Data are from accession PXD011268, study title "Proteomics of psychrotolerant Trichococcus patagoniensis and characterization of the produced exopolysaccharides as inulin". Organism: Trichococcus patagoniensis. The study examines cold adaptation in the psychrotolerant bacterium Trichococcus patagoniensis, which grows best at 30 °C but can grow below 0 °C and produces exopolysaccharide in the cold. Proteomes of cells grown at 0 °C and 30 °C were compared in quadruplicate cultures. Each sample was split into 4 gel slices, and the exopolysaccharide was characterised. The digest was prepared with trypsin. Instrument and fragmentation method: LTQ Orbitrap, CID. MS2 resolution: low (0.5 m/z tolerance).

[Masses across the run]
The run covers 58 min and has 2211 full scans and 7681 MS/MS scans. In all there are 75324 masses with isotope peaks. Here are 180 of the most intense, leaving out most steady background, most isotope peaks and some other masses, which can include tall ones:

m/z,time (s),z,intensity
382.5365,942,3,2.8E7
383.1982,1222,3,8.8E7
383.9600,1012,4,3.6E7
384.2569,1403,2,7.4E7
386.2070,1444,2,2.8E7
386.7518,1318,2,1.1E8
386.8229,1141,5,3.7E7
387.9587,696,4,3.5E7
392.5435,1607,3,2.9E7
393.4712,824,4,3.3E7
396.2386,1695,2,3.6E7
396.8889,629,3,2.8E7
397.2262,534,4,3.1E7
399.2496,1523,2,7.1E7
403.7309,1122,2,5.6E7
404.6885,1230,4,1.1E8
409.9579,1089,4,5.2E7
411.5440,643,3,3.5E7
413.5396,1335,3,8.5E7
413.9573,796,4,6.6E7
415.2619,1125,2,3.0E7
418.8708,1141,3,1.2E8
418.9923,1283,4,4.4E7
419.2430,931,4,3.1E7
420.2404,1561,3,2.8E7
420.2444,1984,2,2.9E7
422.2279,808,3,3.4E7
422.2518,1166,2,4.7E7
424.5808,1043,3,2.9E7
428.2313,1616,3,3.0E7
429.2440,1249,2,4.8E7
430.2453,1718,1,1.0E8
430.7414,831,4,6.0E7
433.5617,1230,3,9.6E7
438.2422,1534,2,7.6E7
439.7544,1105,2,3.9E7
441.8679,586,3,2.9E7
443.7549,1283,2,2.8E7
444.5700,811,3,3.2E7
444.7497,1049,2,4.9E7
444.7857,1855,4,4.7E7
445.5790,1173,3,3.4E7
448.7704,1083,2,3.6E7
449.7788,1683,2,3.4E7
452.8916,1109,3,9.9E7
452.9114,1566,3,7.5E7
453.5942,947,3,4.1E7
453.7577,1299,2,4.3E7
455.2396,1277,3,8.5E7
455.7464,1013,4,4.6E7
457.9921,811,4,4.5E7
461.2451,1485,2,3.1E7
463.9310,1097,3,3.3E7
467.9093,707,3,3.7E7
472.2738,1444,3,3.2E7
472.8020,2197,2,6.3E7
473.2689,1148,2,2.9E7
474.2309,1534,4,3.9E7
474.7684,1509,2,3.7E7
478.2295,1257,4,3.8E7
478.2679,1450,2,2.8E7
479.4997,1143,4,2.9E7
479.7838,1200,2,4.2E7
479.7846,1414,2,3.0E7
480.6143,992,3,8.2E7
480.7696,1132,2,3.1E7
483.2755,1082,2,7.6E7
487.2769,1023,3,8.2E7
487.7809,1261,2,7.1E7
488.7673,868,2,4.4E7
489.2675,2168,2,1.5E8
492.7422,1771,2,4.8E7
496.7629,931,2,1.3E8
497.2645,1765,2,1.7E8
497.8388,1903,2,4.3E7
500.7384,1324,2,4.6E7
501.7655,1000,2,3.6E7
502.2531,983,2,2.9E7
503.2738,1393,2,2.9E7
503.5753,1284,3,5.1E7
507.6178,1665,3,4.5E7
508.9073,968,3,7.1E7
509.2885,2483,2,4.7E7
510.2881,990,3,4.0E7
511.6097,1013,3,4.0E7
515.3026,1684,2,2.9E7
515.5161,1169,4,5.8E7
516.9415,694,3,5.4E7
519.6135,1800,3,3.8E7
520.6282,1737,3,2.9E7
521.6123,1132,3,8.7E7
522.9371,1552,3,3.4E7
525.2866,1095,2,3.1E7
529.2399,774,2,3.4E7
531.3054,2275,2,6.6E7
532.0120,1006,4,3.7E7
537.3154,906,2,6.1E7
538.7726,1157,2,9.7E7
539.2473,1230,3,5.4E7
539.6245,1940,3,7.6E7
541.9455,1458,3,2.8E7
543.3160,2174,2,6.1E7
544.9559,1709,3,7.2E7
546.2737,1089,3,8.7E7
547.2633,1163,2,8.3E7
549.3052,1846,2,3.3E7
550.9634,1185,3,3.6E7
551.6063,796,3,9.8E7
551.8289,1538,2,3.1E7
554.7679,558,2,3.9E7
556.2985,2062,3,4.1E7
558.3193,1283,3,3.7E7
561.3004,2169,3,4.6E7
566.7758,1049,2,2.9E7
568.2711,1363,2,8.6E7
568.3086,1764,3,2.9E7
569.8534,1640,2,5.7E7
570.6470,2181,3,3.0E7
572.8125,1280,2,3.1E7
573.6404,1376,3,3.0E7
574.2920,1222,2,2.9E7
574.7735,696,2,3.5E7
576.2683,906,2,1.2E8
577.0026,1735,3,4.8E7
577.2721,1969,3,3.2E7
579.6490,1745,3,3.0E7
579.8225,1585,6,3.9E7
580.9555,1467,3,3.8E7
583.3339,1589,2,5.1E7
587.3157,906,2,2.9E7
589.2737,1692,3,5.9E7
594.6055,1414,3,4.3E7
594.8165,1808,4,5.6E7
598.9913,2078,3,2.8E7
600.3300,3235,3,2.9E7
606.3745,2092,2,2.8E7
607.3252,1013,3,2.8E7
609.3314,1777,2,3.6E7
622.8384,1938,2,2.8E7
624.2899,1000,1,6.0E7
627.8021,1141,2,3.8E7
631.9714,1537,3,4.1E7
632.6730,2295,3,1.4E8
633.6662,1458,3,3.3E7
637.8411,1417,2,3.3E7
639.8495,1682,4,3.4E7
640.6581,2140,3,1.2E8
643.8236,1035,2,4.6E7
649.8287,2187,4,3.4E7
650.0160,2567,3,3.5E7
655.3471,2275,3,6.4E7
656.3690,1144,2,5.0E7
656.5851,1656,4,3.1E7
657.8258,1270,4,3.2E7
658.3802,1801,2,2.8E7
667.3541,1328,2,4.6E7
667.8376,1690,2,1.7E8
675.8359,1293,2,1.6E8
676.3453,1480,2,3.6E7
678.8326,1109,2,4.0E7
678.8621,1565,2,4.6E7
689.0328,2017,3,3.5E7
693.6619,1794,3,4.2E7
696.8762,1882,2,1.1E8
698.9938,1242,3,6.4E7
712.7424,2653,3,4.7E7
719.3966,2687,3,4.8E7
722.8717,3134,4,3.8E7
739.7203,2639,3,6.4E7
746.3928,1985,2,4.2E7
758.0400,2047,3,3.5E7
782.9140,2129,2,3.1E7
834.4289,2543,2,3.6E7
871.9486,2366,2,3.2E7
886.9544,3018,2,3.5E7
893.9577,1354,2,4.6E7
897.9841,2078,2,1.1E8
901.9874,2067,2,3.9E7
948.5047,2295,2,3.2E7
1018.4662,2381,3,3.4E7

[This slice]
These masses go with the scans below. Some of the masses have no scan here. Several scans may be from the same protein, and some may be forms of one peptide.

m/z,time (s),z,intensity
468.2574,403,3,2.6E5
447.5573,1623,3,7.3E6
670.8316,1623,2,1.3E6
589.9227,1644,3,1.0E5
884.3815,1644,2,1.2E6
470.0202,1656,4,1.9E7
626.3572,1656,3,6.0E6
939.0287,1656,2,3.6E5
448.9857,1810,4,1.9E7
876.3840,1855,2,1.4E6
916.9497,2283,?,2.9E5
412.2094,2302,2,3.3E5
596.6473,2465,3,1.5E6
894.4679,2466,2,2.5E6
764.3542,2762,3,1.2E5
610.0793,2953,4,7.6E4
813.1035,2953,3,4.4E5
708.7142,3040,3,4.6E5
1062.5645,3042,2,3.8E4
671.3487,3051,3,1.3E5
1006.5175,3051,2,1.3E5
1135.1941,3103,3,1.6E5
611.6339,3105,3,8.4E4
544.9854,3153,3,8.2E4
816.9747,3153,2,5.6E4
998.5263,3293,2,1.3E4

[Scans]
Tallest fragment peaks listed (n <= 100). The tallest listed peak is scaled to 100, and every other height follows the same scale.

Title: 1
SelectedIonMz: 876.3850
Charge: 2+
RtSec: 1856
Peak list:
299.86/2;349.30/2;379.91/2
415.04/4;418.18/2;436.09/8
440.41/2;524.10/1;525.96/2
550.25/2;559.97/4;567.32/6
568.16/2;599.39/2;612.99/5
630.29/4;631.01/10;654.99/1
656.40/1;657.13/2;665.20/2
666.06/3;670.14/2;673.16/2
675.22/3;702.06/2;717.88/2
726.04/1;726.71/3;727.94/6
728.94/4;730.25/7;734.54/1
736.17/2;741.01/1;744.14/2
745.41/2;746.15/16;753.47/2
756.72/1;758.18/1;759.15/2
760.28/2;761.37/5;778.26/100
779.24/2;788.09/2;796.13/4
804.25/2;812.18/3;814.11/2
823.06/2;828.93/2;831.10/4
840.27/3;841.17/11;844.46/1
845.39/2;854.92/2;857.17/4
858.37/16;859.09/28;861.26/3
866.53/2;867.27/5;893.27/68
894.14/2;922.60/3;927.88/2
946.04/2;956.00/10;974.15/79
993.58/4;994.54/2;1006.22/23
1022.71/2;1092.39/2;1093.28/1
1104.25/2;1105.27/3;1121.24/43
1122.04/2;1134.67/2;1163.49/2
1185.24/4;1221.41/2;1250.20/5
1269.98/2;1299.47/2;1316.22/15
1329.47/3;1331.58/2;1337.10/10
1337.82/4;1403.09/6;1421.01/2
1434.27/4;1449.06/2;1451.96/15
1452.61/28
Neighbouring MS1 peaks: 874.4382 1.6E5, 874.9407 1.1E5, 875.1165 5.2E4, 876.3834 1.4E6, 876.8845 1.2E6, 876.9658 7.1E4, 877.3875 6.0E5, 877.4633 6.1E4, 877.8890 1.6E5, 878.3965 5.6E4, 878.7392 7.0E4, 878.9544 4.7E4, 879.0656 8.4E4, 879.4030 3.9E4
Fragment annotation: [(436.09, "y4"), (778.26, "y7"), (893.27, "y8"), (1006.22, "y9"), (1121.24, "y10"), (1250.20, "y11"), (1337.10, "y12"), (1452.61, "y13"), (726.71, "y13 2+"), (415.04, "b3"), (631.01, "b5"), (746.15, "b6"), (859.09, "b7"), (974.15, "b8"), (1185.24, "b10"), (1316.22, "b11"), (1104.25, "y10-NH3"), (1434.27, "y13-H2O"), (612.99, "b5-H2O"), (727.94, "b6-H2O"), (841.17, "b7-H2O"), (956.00, "b8-H2O"), (867.27, "parent-H2O 2+"), (779.24, "y7 M+1"), (894.14, "y8 M+1")]
Call: WIDSEDLDPNMSSSR, 0.99
Source protein: Peptide chain release factor 3 (prfC, A0A2T5IQZ9)

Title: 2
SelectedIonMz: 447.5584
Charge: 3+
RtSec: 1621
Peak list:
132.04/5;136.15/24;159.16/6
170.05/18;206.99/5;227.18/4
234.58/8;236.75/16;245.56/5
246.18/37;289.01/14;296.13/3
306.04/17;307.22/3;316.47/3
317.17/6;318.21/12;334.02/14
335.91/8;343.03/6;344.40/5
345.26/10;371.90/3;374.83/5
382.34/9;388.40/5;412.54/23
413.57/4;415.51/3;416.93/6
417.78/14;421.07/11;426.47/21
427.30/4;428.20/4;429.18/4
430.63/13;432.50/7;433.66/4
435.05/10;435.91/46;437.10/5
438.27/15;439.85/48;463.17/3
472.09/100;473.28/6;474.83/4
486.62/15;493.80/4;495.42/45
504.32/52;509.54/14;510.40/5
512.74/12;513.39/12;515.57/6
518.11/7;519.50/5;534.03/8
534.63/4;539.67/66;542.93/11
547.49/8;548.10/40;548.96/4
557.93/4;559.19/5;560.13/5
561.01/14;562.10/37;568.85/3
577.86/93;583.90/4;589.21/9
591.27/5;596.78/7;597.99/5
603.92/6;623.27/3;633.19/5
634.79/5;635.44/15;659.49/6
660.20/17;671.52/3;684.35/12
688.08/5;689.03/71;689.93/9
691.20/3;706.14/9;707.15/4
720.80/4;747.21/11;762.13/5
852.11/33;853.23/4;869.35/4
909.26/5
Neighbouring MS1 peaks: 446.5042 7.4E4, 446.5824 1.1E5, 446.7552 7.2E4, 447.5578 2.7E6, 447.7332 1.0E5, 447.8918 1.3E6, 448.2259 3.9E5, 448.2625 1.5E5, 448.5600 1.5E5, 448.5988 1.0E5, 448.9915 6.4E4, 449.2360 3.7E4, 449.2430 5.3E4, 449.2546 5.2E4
Fragment annotation: [(246.18, "y2"), (472.09, "y4"), (236.75, "y4 2+"), (318.21, "y5 2+"), (382.34, "y6 2+"), (439.85, "y7 2+"), (504.32, "y8 2+"), (577.86, "y9 2+"), (334.02, "b2"), (463.17, "b3"), (706.14, "b5"), (869.35, "b6"), (548.10, "b8 2+"), (560.13, "b4-H2O"), (306.04, "a2"), (435.05, "b6 2+ or a3"), (136.15, "Y immonium"), (473.28, "y4 M+1"), (707.15, "b5 M+1")]
Call: WFEDKYPEVK, 0.99
Source protein: Peptide chain release factor 3 (prfC, A0A2T5IQZ9)

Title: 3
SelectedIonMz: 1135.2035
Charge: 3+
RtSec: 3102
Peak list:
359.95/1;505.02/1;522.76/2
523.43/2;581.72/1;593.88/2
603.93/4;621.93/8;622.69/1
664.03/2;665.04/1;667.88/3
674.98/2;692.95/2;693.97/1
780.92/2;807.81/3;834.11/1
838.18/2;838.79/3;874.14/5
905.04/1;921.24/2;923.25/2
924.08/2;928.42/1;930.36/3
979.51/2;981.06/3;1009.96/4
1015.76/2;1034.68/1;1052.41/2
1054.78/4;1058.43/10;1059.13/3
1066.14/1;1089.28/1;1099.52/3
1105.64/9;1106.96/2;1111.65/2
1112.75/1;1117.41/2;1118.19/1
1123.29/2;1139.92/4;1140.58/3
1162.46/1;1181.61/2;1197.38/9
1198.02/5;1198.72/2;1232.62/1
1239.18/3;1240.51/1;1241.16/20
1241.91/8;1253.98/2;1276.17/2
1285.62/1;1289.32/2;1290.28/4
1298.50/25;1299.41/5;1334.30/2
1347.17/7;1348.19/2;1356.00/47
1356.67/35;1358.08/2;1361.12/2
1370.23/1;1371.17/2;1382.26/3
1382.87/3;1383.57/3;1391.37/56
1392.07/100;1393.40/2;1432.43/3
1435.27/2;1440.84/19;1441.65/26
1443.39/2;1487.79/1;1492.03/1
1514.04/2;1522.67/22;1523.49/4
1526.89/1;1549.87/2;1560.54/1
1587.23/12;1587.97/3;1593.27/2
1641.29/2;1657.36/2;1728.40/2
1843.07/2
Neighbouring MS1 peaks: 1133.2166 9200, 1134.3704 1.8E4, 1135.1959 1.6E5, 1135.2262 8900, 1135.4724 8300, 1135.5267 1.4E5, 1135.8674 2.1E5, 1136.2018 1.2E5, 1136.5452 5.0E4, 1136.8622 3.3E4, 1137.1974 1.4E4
Fragment annotation: [(667.88, "y13 2+"), (838.79, "y16 2+"), (874.14, "y17 2+"), (930.36, "y18 2+"), (981.06, "y19 2+"), (1111.65, "y21 2+"), (1197.38, "y23 2+"), (1241.16, "y24 2+"), (1298.50, "y25 2+"), (1356.00, "y26 2+"), (1392.07, "y27 2+"), (1441.65, "y28 2+"), (1522.67, "y29 2+"), (1015.76, "y29 3+"), (1587.23, "y30 2+"), (1058.43, "y30 3+"), (1593.27, "b30 2+"), (1105.64, "b31 3+"), (1347.17, "y26-H2O 2+"), (1382.87, "y27-H2O 2+")]
Call: TEEYVADDSDGNFTLADLLGDKLSGLKDDSEA, 0.99
Source protein: SSU ribosomal protein S1P (C8U37_10772, A0A2T5ILJ9)

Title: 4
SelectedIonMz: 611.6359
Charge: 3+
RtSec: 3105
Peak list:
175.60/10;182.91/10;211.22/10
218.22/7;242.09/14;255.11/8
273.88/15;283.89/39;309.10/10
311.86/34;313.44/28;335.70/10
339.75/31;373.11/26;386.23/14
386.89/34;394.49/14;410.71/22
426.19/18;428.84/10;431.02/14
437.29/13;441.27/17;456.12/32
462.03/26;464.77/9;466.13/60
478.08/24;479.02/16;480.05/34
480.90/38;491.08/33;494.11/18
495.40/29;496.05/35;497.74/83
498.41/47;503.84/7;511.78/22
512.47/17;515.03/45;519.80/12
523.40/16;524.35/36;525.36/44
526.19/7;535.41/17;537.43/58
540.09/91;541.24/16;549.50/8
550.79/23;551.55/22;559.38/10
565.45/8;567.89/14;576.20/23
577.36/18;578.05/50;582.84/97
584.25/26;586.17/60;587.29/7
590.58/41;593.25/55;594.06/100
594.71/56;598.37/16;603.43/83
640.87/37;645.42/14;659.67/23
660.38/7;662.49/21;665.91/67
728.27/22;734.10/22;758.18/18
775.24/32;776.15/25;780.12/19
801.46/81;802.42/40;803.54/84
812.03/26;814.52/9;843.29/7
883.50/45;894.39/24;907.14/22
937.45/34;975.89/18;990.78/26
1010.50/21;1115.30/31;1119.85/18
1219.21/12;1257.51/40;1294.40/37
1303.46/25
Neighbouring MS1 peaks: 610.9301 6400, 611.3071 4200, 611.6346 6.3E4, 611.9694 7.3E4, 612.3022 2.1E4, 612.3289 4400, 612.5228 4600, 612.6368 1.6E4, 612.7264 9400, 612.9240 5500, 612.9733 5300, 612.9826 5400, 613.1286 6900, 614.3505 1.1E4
Fragment annotation: [(540.09, "y4"), (456.12, "y7 2+"), (586.17, "y9 2+"), (758.18, "y12 2+"), (843.29, "y14 2+"), (662.49, "b6"), (775.24, "b7"), (462.03, "b8 2+"), (541.24, "y4 M+1")]
Call: FGNPVFLFENQFAM[+15.9949]R, 0.95
Source protein: Peptide chain release factor 3 (prfC, A0A2T5IQZ9)

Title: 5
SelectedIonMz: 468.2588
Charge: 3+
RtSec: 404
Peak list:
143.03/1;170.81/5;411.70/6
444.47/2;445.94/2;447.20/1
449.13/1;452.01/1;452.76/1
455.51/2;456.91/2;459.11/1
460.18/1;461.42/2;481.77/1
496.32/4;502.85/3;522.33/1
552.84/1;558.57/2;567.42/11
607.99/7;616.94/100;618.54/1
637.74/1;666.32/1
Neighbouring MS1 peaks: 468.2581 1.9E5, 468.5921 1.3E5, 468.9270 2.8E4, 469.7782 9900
Fragment annotation: [(502.85, "y9 2+"), (567.42, "y10 2+"), (616.94, "y11 2+"), (411.70, "y11 3+"), (607.99, "y11-H2O 2+")]
Call: AVVETEKEANKGK, 0.99
Source protein: SSU ribosomal protein S1P (C8U37_10772, A0A2T5ILJ9)

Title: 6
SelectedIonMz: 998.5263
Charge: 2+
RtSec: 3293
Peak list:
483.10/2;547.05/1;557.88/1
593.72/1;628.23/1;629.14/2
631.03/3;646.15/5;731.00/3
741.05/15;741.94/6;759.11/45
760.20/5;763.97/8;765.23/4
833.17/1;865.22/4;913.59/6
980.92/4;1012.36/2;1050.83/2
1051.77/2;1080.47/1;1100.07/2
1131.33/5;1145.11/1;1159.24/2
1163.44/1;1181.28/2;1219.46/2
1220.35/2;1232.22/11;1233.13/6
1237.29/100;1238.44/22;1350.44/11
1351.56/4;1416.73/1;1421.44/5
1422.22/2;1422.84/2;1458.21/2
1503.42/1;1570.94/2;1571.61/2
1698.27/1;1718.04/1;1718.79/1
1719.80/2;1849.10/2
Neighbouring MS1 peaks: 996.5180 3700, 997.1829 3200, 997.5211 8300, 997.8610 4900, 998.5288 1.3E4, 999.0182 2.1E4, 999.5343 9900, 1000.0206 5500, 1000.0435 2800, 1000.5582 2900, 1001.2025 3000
Fragment annotation: [(763.97, "y6"), (865.22, "y7"), (1237.29, "y10"), (1350.44, "y11"), (1421.44, "y12"), (913.59, "y15 2+"), (646.15, "b6"), (759.11, "b7"), (1131.33, "b10"), (1232.22, "b11"), (1571.61, "b14"), (1219.46, "y10-H2O"), (629.14, "b6-NH3"), (741.05, "b7-H2O"), (731.00, "a7"), (741.94, "b7-H2O M+1"), (760.20, "b7 M+1"), (1233.13, "b11 M+1"), (1238.44, "y10 M+1"), (1351.56, "y11 M+1")]
Call: GLQFEALPQFTPELFMK, 0.99
Source protein: Peptide chain release factor 3 (prfC, A0A2T5IQZ9)

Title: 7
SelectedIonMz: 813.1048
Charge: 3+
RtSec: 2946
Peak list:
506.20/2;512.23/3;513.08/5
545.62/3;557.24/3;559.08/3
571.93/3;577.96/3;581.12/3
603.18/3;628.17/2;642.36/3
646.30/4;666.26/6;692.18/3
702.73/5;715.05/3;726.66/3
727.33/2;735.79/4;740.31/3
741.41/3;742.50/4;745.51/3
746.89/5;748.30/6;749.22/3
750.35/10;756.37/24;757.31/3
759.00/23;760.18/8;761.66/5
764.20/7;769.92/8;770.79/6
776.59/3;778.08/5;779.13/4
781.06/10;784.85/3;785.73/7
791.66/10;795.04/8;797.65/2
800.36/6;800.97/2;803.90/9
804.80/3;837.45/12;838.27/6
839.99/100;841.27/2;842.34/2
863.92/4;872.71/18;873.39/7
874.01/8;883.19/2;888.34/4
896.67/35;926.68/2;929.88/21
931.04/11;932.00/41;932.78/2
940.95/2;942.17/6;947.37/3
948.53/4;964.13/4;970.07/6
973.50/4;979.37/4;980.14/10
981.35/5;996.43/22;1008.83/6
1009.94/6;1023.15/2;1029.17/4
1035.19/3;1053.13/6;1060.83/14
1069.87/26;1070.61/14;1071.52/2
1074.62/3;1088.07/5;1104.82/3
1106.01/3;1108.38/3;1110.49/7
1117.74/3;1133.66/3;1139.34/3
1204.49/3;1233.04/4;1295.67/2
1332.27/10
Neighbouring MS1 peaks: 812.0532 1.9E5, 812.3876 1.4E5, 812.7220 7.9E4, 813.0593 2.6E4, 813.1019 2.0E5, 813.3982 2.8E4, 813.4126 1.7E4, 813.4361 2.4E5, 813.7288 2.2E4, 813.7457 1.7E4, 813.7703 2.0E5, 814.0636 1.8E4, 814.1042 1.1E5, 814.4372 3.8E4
Fragment annotation: [(791.66, "y13 2+"), (839.99, "y14 2+"), (896.67, "y15 2+"), (932.00, "y16 2+"), (996.43, "y17 2+"), (1069.87, "y18 2+"), (646.30, "b6")]
Call: GLQFEALPQFTPELFM[+15.9949]KVTPK, 0.99
Source protein: Peptide chain release factor 3 (prfC, A0A2T5IQZ9)

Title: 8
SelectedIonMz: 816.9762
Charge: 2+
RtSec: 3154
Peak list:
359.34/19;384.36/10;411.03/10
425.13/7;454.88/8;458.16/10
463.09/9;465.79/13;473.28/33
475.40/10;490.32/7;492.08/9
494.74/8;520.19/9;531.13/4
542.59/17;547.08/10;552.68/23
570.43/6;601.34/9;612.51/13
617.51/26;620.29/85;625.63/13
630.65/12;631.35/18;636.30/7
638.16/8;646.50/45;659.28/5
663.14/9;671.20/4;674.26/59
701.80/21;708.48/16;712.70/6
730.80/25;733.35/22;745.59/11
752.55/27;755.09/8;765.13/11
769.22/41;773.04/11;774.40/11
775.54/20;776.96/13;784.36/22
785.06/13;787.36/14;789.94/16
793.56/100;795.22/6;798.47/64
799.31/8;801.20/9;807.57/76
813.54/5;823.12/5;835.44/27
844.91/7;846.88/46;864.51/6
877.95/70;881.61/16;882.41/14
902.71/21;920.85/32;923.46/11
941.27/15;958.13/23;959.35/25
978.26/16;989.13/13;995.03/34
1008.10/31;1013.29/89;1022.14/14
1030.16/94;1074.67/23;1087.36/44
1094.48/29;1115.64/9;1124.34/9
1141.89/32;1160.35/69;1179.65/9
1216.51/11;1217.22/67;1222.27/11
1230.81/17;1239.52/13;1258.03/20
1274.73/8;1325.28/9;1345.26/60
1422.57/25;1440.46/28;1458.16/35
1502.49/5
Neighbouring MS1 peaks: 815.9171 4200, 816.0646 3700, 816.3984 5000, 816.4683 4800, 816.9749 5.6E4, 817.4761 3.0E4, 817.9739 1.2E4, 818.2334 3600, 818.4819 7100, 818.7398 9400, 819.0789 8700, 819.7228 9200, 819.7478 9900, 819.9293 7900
Fragment annotation: [(473.28, "y5"), (620.29, "y6"), (733.35, "y7"), (959.35, "y9"), (1087.36, "y10"), (1216.51, "y11"), (659.28, "y12 2+"), (674.26, "b6"), (787.36, "b7"), (1013.29, "b9"), (1160.35, "b10"), (1217.22, "b11"), (1345.26, "b13"), (454.88, "y5-H2O"), (769.22, "b7-H2O"), (1440.46, "b14-H2O"), (807.57, "parent-H2O 2+")]
Call: TTITEQLLLFGGAIR, 0.99
Source protein: Peptide chain release factor 3 (prfC, A0A2T5IQZ9)

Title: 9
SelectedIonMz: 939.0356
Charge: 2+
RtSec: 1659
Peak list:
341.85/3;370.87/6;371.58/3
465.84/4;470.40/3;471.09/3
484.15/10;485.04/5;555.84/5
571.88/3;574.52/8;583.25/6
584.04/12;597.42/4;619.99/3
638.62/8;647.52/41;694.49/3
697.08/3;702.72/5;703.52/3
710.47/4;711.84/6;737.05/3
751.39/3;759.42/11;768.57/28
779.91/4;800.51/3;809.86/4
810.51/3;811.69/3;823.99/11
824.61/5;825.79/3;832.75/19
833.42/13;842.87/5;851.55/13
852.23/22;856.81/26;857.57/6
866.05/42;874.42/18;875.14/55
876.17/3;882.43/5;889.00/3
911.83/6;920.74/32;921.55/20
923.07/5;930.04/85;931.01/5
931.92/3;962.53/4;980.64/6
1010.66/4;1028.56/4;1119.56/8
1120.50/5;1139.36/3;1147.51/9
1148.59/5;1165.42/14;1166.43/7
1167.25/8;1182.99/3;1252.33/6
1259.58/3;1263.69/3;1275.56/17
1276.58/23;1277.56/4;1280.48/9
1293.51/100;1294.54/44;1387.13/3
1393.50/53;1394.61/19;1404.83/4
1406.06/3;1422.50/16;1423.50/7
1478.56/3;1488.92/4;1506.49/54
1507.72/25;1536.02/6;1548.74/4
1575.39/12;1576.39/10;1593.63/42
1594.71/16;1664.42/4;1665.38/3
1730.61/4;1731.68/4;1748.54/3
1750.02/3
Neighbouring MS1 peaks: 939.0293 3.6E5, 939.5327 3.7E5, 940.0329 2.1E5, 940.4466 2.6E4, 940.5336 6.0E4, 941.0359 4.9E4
Fragment annotation: [(370.87, "y3"), (484.15, "y4"), (1293.51, "y11"), (647.52, "y11 2+"), (1422.50, "y12"), (711.84, "y12 2+"), (768.57, "y13 2+"), (832.75, "y14 2+"), (882.43, "y15 2+"), (341.85, "b3"), (584.04, "b5"), (1167.25, "b10"), (1280.48, "b11"), (1393.50, "b12"), (1506.49, "b13"), (1593.63, "b14"), (1730.61, "b15"), (866.05, "b15 2+"), (1275.56, "y11-H2O"), (1276.58, "y11-NH3"), (759.42, "y13-H2O 2+"), (1139.36, "a10"), (930.04, "parent-H2O 2+"), (1277.56, "y11-NH3 M+1"), (1294.54, "y11 M+1"), (1394.61, "b12 M+1"), (1423.50, "y12 M+1"), (1594.71, "b14 M+1"), (1731.68, "b15 M+1")]
Call: IVELEPSENRLILSHK, 0.99
Source protein: SSU ribosomal protein S1P (C8U37_10772, A0A2T5ILJ9)

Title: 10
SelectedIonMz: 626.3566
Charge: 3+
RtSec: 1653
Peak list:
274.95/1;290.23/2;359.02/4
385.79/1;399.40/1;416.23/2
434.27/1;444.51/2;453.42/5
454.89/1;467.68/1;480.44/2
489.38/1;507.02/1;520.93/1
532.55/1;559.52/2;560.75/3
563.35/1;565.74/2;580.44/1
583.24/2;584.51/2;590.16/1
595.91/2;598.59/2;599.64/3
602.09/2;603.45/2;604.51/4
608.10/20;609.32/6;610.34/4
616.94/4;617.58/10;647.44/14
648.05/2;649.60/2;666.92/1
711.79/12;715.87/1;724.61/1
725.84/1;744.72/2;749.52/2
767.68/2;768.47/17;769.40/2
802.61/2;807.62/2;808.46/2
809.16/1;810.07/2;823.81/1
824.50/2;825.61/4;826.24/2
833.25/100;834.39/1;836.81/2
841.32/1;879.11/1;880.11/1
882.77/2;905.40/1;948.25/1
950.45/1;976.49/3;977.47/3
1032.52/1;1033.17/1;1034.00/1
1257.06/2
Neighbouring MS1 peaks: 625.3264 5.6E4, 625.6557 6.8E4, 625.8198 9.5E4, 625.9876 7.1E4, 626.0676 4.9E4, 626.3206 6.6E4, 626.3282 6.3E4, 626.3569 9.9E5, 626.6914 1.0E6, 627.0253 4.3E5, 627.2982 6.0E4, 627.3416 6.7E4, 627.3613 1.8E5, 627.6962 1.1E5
The same neutral mass as scan 9, at another charge and at about the same time. Recurring here: that scan's y11 2+, y12 2+ and y15 2+.
Fragment annotation: [(647.44, "y11 2+"), (711.79, "y12 2+"), (833.25, "y14 2+"), (882.77, "y15 2+"), (768.47, "b7 or y13 2+")]
Call: IVELEPSENRLILSHK, 0.90
Source protein: SSU ribosomal protein S1P (C8U37_10772, A0A2T5ILJ9)

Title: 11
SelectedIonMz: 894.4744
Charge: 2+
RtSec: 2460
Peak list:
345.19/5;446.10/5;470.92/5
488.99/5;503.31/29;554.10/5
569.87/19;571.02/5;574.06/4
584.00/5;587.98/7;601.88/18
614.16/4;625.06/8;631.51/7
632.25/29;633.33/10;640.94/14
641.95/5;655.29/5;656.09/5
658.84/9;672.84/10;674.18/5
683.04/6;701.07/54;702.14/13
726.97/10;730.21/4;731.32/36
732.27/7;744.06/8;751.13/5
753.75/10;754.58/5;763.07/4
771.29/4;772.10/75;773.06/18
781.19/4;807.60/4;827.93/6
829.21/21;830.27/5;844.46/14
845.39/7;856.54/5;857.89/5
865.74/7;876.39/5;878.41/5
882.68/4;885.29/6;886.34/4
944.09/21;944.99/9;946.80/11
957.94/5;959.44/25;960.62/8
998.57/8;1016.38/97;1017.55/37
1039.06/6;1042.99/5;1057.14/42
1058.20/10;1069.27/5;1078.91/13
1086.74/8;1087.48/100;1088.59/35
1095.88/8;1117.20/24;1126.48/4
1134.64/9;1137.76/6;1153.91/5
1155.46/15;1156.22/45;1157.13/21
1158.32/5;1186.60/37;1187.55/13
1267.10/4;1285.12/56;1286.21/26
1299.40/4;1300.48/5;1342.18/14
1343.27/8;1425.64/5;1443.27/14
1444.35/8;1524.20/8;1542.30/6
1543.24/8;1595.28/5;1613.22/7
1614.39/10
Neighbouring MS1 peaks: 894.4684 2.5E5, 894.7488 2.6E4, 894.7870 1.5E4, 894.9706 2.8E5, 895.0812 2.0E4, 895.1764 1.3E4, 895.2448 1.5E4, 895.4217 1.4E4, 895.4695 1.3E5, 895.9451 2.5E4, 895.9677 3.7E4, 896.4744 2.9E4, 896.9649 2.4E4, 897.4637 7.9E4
Fragment annotation: [(345.19, "y3"), (446.10, "y4"), (503.31, "y5"), (632.25, "y6"), (731.32, "y7"), (844.46, "y8"), (959.44, "y9"), (1016.38, "y10"), (1087.48, "y11"), (1186.60, "y12"), (488.99, "b4"), (701.07, "b6"), (772.10, "b7"), (829.21, "b8"), (944.09, "b9"), (1057.14, "b10"), (1156.22, "b11"), (614.16, "y6-H2O"), (584.00, "b5-H2O"), (1425.64, "b14-H2O"), (574.06, "a5"), (885.29, "parent-H2O 2+"), (633.33, "y6 M+1"), (702.14, "b6 M+1"), (732.27, "y7 M+1"), (773.06, "b7 M+1"), (830.27, "b8 M+1"), (845.39, "y8 M+1"), (944.99, "b9 M+1"), (960.62, "y9 M+1"), (1017.55, "y10 M+1"), (1058.20, "b10 M+1"), (1088.59, "y11 M+1"), (1157.13, "b11 M+1"), (1187.55, "y12 M+1")]
Call: LMDELVAGDIVEGTVAR, 0.99
Source protein: SSU ribosomal protein S1P (C8U37_10772, A0A2T5ILJ9)

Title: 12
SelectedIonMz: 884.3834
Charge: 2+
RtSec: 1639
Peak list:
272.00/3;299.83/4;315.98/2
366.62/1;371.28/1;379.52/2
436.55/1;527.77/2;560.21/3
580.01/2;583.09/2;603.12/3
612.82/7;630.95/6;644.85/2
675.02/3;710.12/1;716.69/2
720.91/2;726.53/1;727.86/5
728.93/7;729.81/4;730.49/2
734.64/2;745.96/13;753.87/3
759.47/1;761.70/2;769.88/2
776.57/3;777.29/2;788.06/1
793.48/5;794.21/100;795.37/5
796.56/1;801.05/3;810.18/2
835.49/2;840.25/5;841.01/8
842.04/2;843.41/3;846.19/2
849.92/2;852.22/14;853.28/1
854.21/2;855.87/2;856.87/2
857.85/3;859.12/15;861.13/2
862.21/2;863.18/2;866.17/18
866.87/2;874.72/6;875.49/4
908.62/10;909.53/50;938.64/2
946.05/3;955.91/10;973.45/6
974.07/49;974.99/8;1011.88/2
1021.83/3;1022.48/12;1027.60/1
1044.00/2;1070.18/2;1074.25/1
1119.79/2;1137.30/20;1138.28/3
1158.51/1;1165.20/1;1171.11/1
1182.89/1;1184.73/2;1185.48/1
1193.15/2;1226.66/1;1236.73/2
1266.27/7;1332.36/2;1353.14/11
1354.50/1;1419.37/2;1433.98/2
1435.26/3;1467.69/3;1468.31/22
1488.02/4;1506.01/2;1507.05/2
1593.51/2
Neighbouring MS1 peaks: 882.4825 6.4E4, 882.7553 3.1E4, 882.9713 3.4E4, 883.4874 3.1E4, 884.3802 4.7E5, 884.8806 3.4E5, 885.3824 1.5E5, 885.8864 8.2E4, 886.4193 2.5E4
Relative to scan 1, this peptide measures about 16.00 Da heavier. Recurring here: scan 1's b5, b6, b7 and b8. Shifted by that mass: that scan's b11 to 1332.36, y7 to 794.21, y8 to 909.53, y9 to 1022.48, y10 to 1137.30.
Fragment annotation: [(794.21, "y7"), (909.53, "y8"), (1022.48, "y9"), (1137.30, "y10"), (1266.27, "y11"), (1353.14, "y12"), (1468.31, "y13"), (299.83, "b2"), (630.95, "b5"), (745.96, "b6"), (859.12, "b7"), (974.07, "b8"), (1332.36, "b11"), (1419.37, "b12"), (1593.51, "b14"), (727.86, "b6-H2O"), (841.01, "b7-H2O"), (955.91, "b8-H2O"), (272.00, "a2"), (603.12, "a5"), (795.37, "y7 M+1"), (842.04, "b7-H2O M+1"), (974.99, "b8 M+1"), (1138.28, "y10 M+1")]
Call: WIDSEDLDPNM[+15.9949]SSSR, 0.99
Source protein: Peptide chain release factor 3 (prfC, A0A2T5IQZ9)

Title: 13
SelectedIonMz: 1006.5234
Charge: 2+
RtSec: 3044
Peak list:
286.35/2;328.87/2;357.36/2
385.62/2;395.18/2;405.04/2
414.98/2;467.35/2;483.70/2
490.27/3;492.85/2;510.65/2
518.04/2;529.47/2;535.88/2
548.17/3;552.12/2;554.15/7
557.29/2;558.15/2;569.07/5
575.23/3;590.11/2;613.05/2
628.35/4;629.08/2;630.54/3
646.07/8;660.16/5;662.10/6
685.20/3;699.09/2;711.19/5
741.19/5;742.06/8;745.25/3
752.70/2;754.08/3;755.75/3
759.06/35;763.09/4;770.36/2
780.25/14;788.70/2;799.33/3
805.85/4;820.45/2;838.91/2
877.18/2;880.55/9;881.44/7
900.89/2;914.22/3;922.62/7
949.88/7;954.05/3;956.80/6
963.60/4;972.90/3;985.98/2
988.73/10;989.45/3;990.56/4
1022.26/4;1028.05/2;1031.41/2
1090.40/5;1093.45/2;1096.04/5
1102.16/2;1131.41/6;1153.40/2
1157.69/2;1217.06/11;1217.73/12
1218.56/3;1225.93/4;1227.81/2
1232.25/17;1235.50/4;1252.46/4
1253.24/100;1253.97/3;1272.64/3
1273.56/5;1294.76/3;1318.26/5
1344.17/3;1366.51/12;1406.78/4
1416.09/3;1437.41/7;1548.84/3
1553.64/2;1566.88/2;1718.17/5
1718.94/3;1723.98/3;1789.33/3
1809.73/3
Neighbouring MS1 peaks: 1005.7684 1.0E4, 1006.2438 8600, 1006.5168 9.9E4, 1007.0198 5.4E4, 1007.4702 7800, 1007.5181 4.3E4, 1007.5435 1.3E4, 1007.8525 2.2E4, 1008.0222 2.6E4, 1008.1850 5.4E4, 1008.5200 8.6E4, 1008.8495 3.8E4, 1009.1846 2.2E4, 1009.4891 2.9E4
Compared with scan 6, this peptide measures about 15.99 Da heavier. Recurring here: that scan's b6, b7, b10 and b11. Moved by the same mass: scan 6's y6 to 780.25, y10 to 1253.24, y11 to 1366.51, y12 to 1437.41.
Fragment annotation: [(554.15, "y4"), (780.25, "y6"), (1253.24, "y10"), (1366.51, "y11"), (1437.41, "y12"), (575.23, "b5"), (646.07, "b6"), (759.06, "b7"), (1131.41, "b10"), (1232.25, "b11"), (763.09, "y6-NH3"), (1235.50, "y10-H2O"), (629.08, "b6-NH3"), (741.19, "b7-H2O"), (742.06, "b7-NH3"), (1553.64, "b14-H2O")]
Call: GLQFEALPQFTPELFM[+15.9949]K, 0.99
Source protein: Peptide chain release factor 3 (prfC, A0A2T5IQZ9)

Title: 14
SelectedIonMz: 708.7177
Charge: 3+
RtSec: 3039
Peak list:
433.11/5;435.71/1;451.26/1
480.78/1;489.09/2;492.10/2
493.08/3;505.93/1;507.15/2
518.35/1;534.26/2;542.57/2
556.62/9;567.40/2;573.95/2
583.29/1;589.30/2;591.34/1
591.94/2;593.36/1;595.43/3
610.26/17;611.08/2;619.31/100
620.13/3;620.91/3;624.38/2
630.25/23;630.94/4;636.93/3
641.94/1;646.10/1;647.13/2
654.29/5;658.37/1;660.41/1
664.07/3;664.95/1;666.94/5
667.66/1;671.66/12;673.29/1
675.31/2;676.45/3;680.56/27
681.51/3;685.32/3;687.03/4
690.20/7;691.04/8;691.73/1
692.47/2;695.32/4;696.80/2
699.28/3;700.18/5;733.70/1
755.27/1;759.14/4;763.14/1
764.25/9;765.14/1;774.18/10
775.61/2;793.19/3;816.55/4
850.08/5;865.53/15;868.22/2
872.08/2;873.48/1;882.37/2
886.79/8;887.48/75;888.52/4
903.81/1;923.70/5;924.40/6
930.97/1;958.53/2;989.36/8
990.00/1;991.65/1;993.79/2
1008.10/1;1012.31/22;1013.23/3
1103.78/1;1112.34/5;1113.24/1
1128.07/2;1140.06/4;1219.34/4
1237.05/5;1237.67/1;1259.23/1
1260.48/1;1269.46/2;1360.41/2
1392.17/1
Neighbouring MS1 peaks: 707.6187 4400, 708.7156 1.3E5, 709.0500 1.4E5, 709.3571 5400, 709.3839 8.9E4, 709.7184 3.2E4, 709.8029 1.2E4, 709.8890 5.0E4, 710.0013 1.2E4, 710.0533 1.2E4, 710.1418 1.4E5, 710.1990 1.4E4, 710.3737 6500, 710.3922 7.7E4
Against scan 6, the neutral mass is about 128.09 Da heavier. Shared peaks include that scan's y6 and y7. Moved by the same mass: that scan's b6 to 774.18 (b7 here), b7 to 887.48 (b8 here).
Fragment annotation: [(764.25, "y6"), (865.53, "y7"), (433.11, "y7 2+"), (1012.31, "y8"), (619.31, "y10 2+"), (774.18, "b7"), (887.48, "b8"), (1112.34, "b10"), (556.62, "b10 2+"), (630.25, "b11 2+"), (680.56, "b12 2+"), (610.26, "y10-H2O 2+"), (671.66, "b12-H2O 2+"), (765.14, "y6 M+1"), (888.52, "b8 M+1"), (1013.23, "y8 M+1"), (1113.24, "b10 M+1")]
Call: KGLQFEALPQFTPELFMK, 0.99
Source protein: Peptide chain release factor 3 (prfC, A0A2T5IQZ9)

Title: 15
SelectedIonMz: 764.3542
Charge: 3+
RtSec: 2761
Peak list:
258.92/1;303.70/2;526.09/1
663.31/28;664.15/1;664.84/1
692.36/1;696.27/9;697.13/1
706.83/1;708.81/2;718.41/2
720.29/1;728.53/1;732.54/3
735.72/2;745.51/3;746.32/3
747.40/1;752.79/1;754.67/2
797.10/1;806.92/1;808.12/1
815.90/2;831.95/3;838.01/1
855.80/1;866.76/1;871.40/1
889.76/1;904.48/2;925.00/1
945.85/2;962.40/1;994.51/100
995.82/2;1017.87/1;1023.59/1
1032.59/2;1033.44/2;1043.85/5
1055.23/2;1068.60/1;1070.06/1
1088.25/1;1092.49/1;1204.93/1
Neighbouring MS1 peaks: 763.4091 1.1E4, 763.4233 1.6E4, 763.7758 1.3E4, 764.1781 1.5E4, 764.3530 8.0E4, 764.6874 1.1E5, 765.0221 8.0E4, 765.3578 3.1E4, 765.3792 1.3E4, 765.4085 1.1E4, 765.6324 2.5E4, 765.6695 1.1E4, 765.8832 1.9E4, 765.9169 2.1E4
Fragment annotation: [(746.32, "y6"), (994.51, "y17 2+"), (663.31, "y17 3+"), (1043.85, "y18 2+"), (696.27, "y18 3+"), (745.51, "y19 3+"), (747.40, "y6 M+1")]
Call: GFVPASMVEDHFVEDFSSYK, 0.90
Source protein: SSU ribosomal protein S1P (C8U37_10772, A0A2T5ILJ9)

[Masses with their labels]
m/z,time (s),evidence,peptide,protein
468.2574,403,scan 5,AVVETEKEANKGK,SSU ribosomal protein S1P (A0A2T5ILJ9)
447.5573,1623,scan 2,WFEDKYPEVK,prfC
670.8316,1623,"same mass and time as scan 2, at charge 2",WFEDKYPEVK,prfC
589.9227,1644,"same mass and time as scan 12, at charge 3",WIDSEDLDPNM[+15.9949]SSSR,prfC
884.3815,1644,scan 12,WIDSEDLDPNM[+15.9949]SSSR,prfC
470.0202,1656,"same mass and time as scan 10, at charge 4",IVELEPSENRLILSHK,SSU ribosomal protein S1P (A0A2T5ILJ9)
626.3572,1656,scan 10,IVELEPSENRLILSHK,SSU ribosomal protein S1P (A0A2T5ILJ9)
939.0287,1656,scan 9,IVELEPSENRLILSHK,SSU ribosomal protein S1P (A0A2T5ILJ9)
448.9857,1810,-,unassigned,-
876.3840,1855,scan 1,WIDSEDLDPNMSSSR,prfC
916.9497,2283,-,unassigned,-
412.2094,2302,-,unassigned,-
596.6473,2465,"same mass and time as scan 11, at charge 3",LMDELVAGDIVEGTVAR,SSU ribosomal protein S1P (A0A2T5ILJ9)
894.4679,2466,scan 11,LMDELVAGDIVEGTVAR,SSU ribosomal protein S1P (A0A2T5ILJ9)
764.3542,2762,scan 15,GFVPASMVEDHFVEDFSSYK,SSU ribosomal protein S1P (A0A2T5ILJ9)
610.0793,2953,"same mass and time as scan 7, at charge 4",GLQFEALPQFTPELFM[+15.9949]KVTPK,prfC
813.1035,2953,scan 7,GLQFEALPQFTPELFM[+15.9949]KVTPK,prfC
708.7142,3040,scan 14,KGLQFEALPQFTPELFMK,prfC
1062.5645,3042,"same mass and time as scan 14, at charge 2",KGLQFEALPQFTPELFMK,prfC
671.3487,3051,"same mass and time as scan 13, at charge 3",GLQFEALPQFTPELFM[+15.9949]K,prfC
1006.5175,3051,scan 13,GLQFEALPQFTPELFM[+15.9949]K,prfC
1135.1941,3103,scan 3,TEEYVADDSDGNFTLADLLGDKLSGLKDDSEA,SSU ribosomal protein S1P (A0A2T5ILJ9)
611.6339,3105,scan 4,FGNPVFLFENQFAM[+15.9949]R,prfC
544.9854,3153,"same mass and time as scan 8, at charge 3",TTITEQLLLFGGAIR,prfC
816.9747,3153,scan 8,TTITEQLLLFGGAIR,prfC
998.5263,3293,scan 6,GLQFEALPQFTPELFMK,prfC

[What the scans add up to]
- Scans 1, 2, 4, 6, 7, 8, 12, 13 and 14: 7 peptides of Peptide chain release factor 3 (prfC, A0A2T5IQZ9). These scans cover residues 26-40, 384-405, 474-488 and 496-520 of its 525 residues.
- Scans 3, 5, 9, 10, 11 and 15: 5 peptides of SSU ribosomal protein S1P (C8U37_10772, A0A2T5ILJ9). These scans cover residues 148-167, 175-220 and 389-420 of its 420 residues.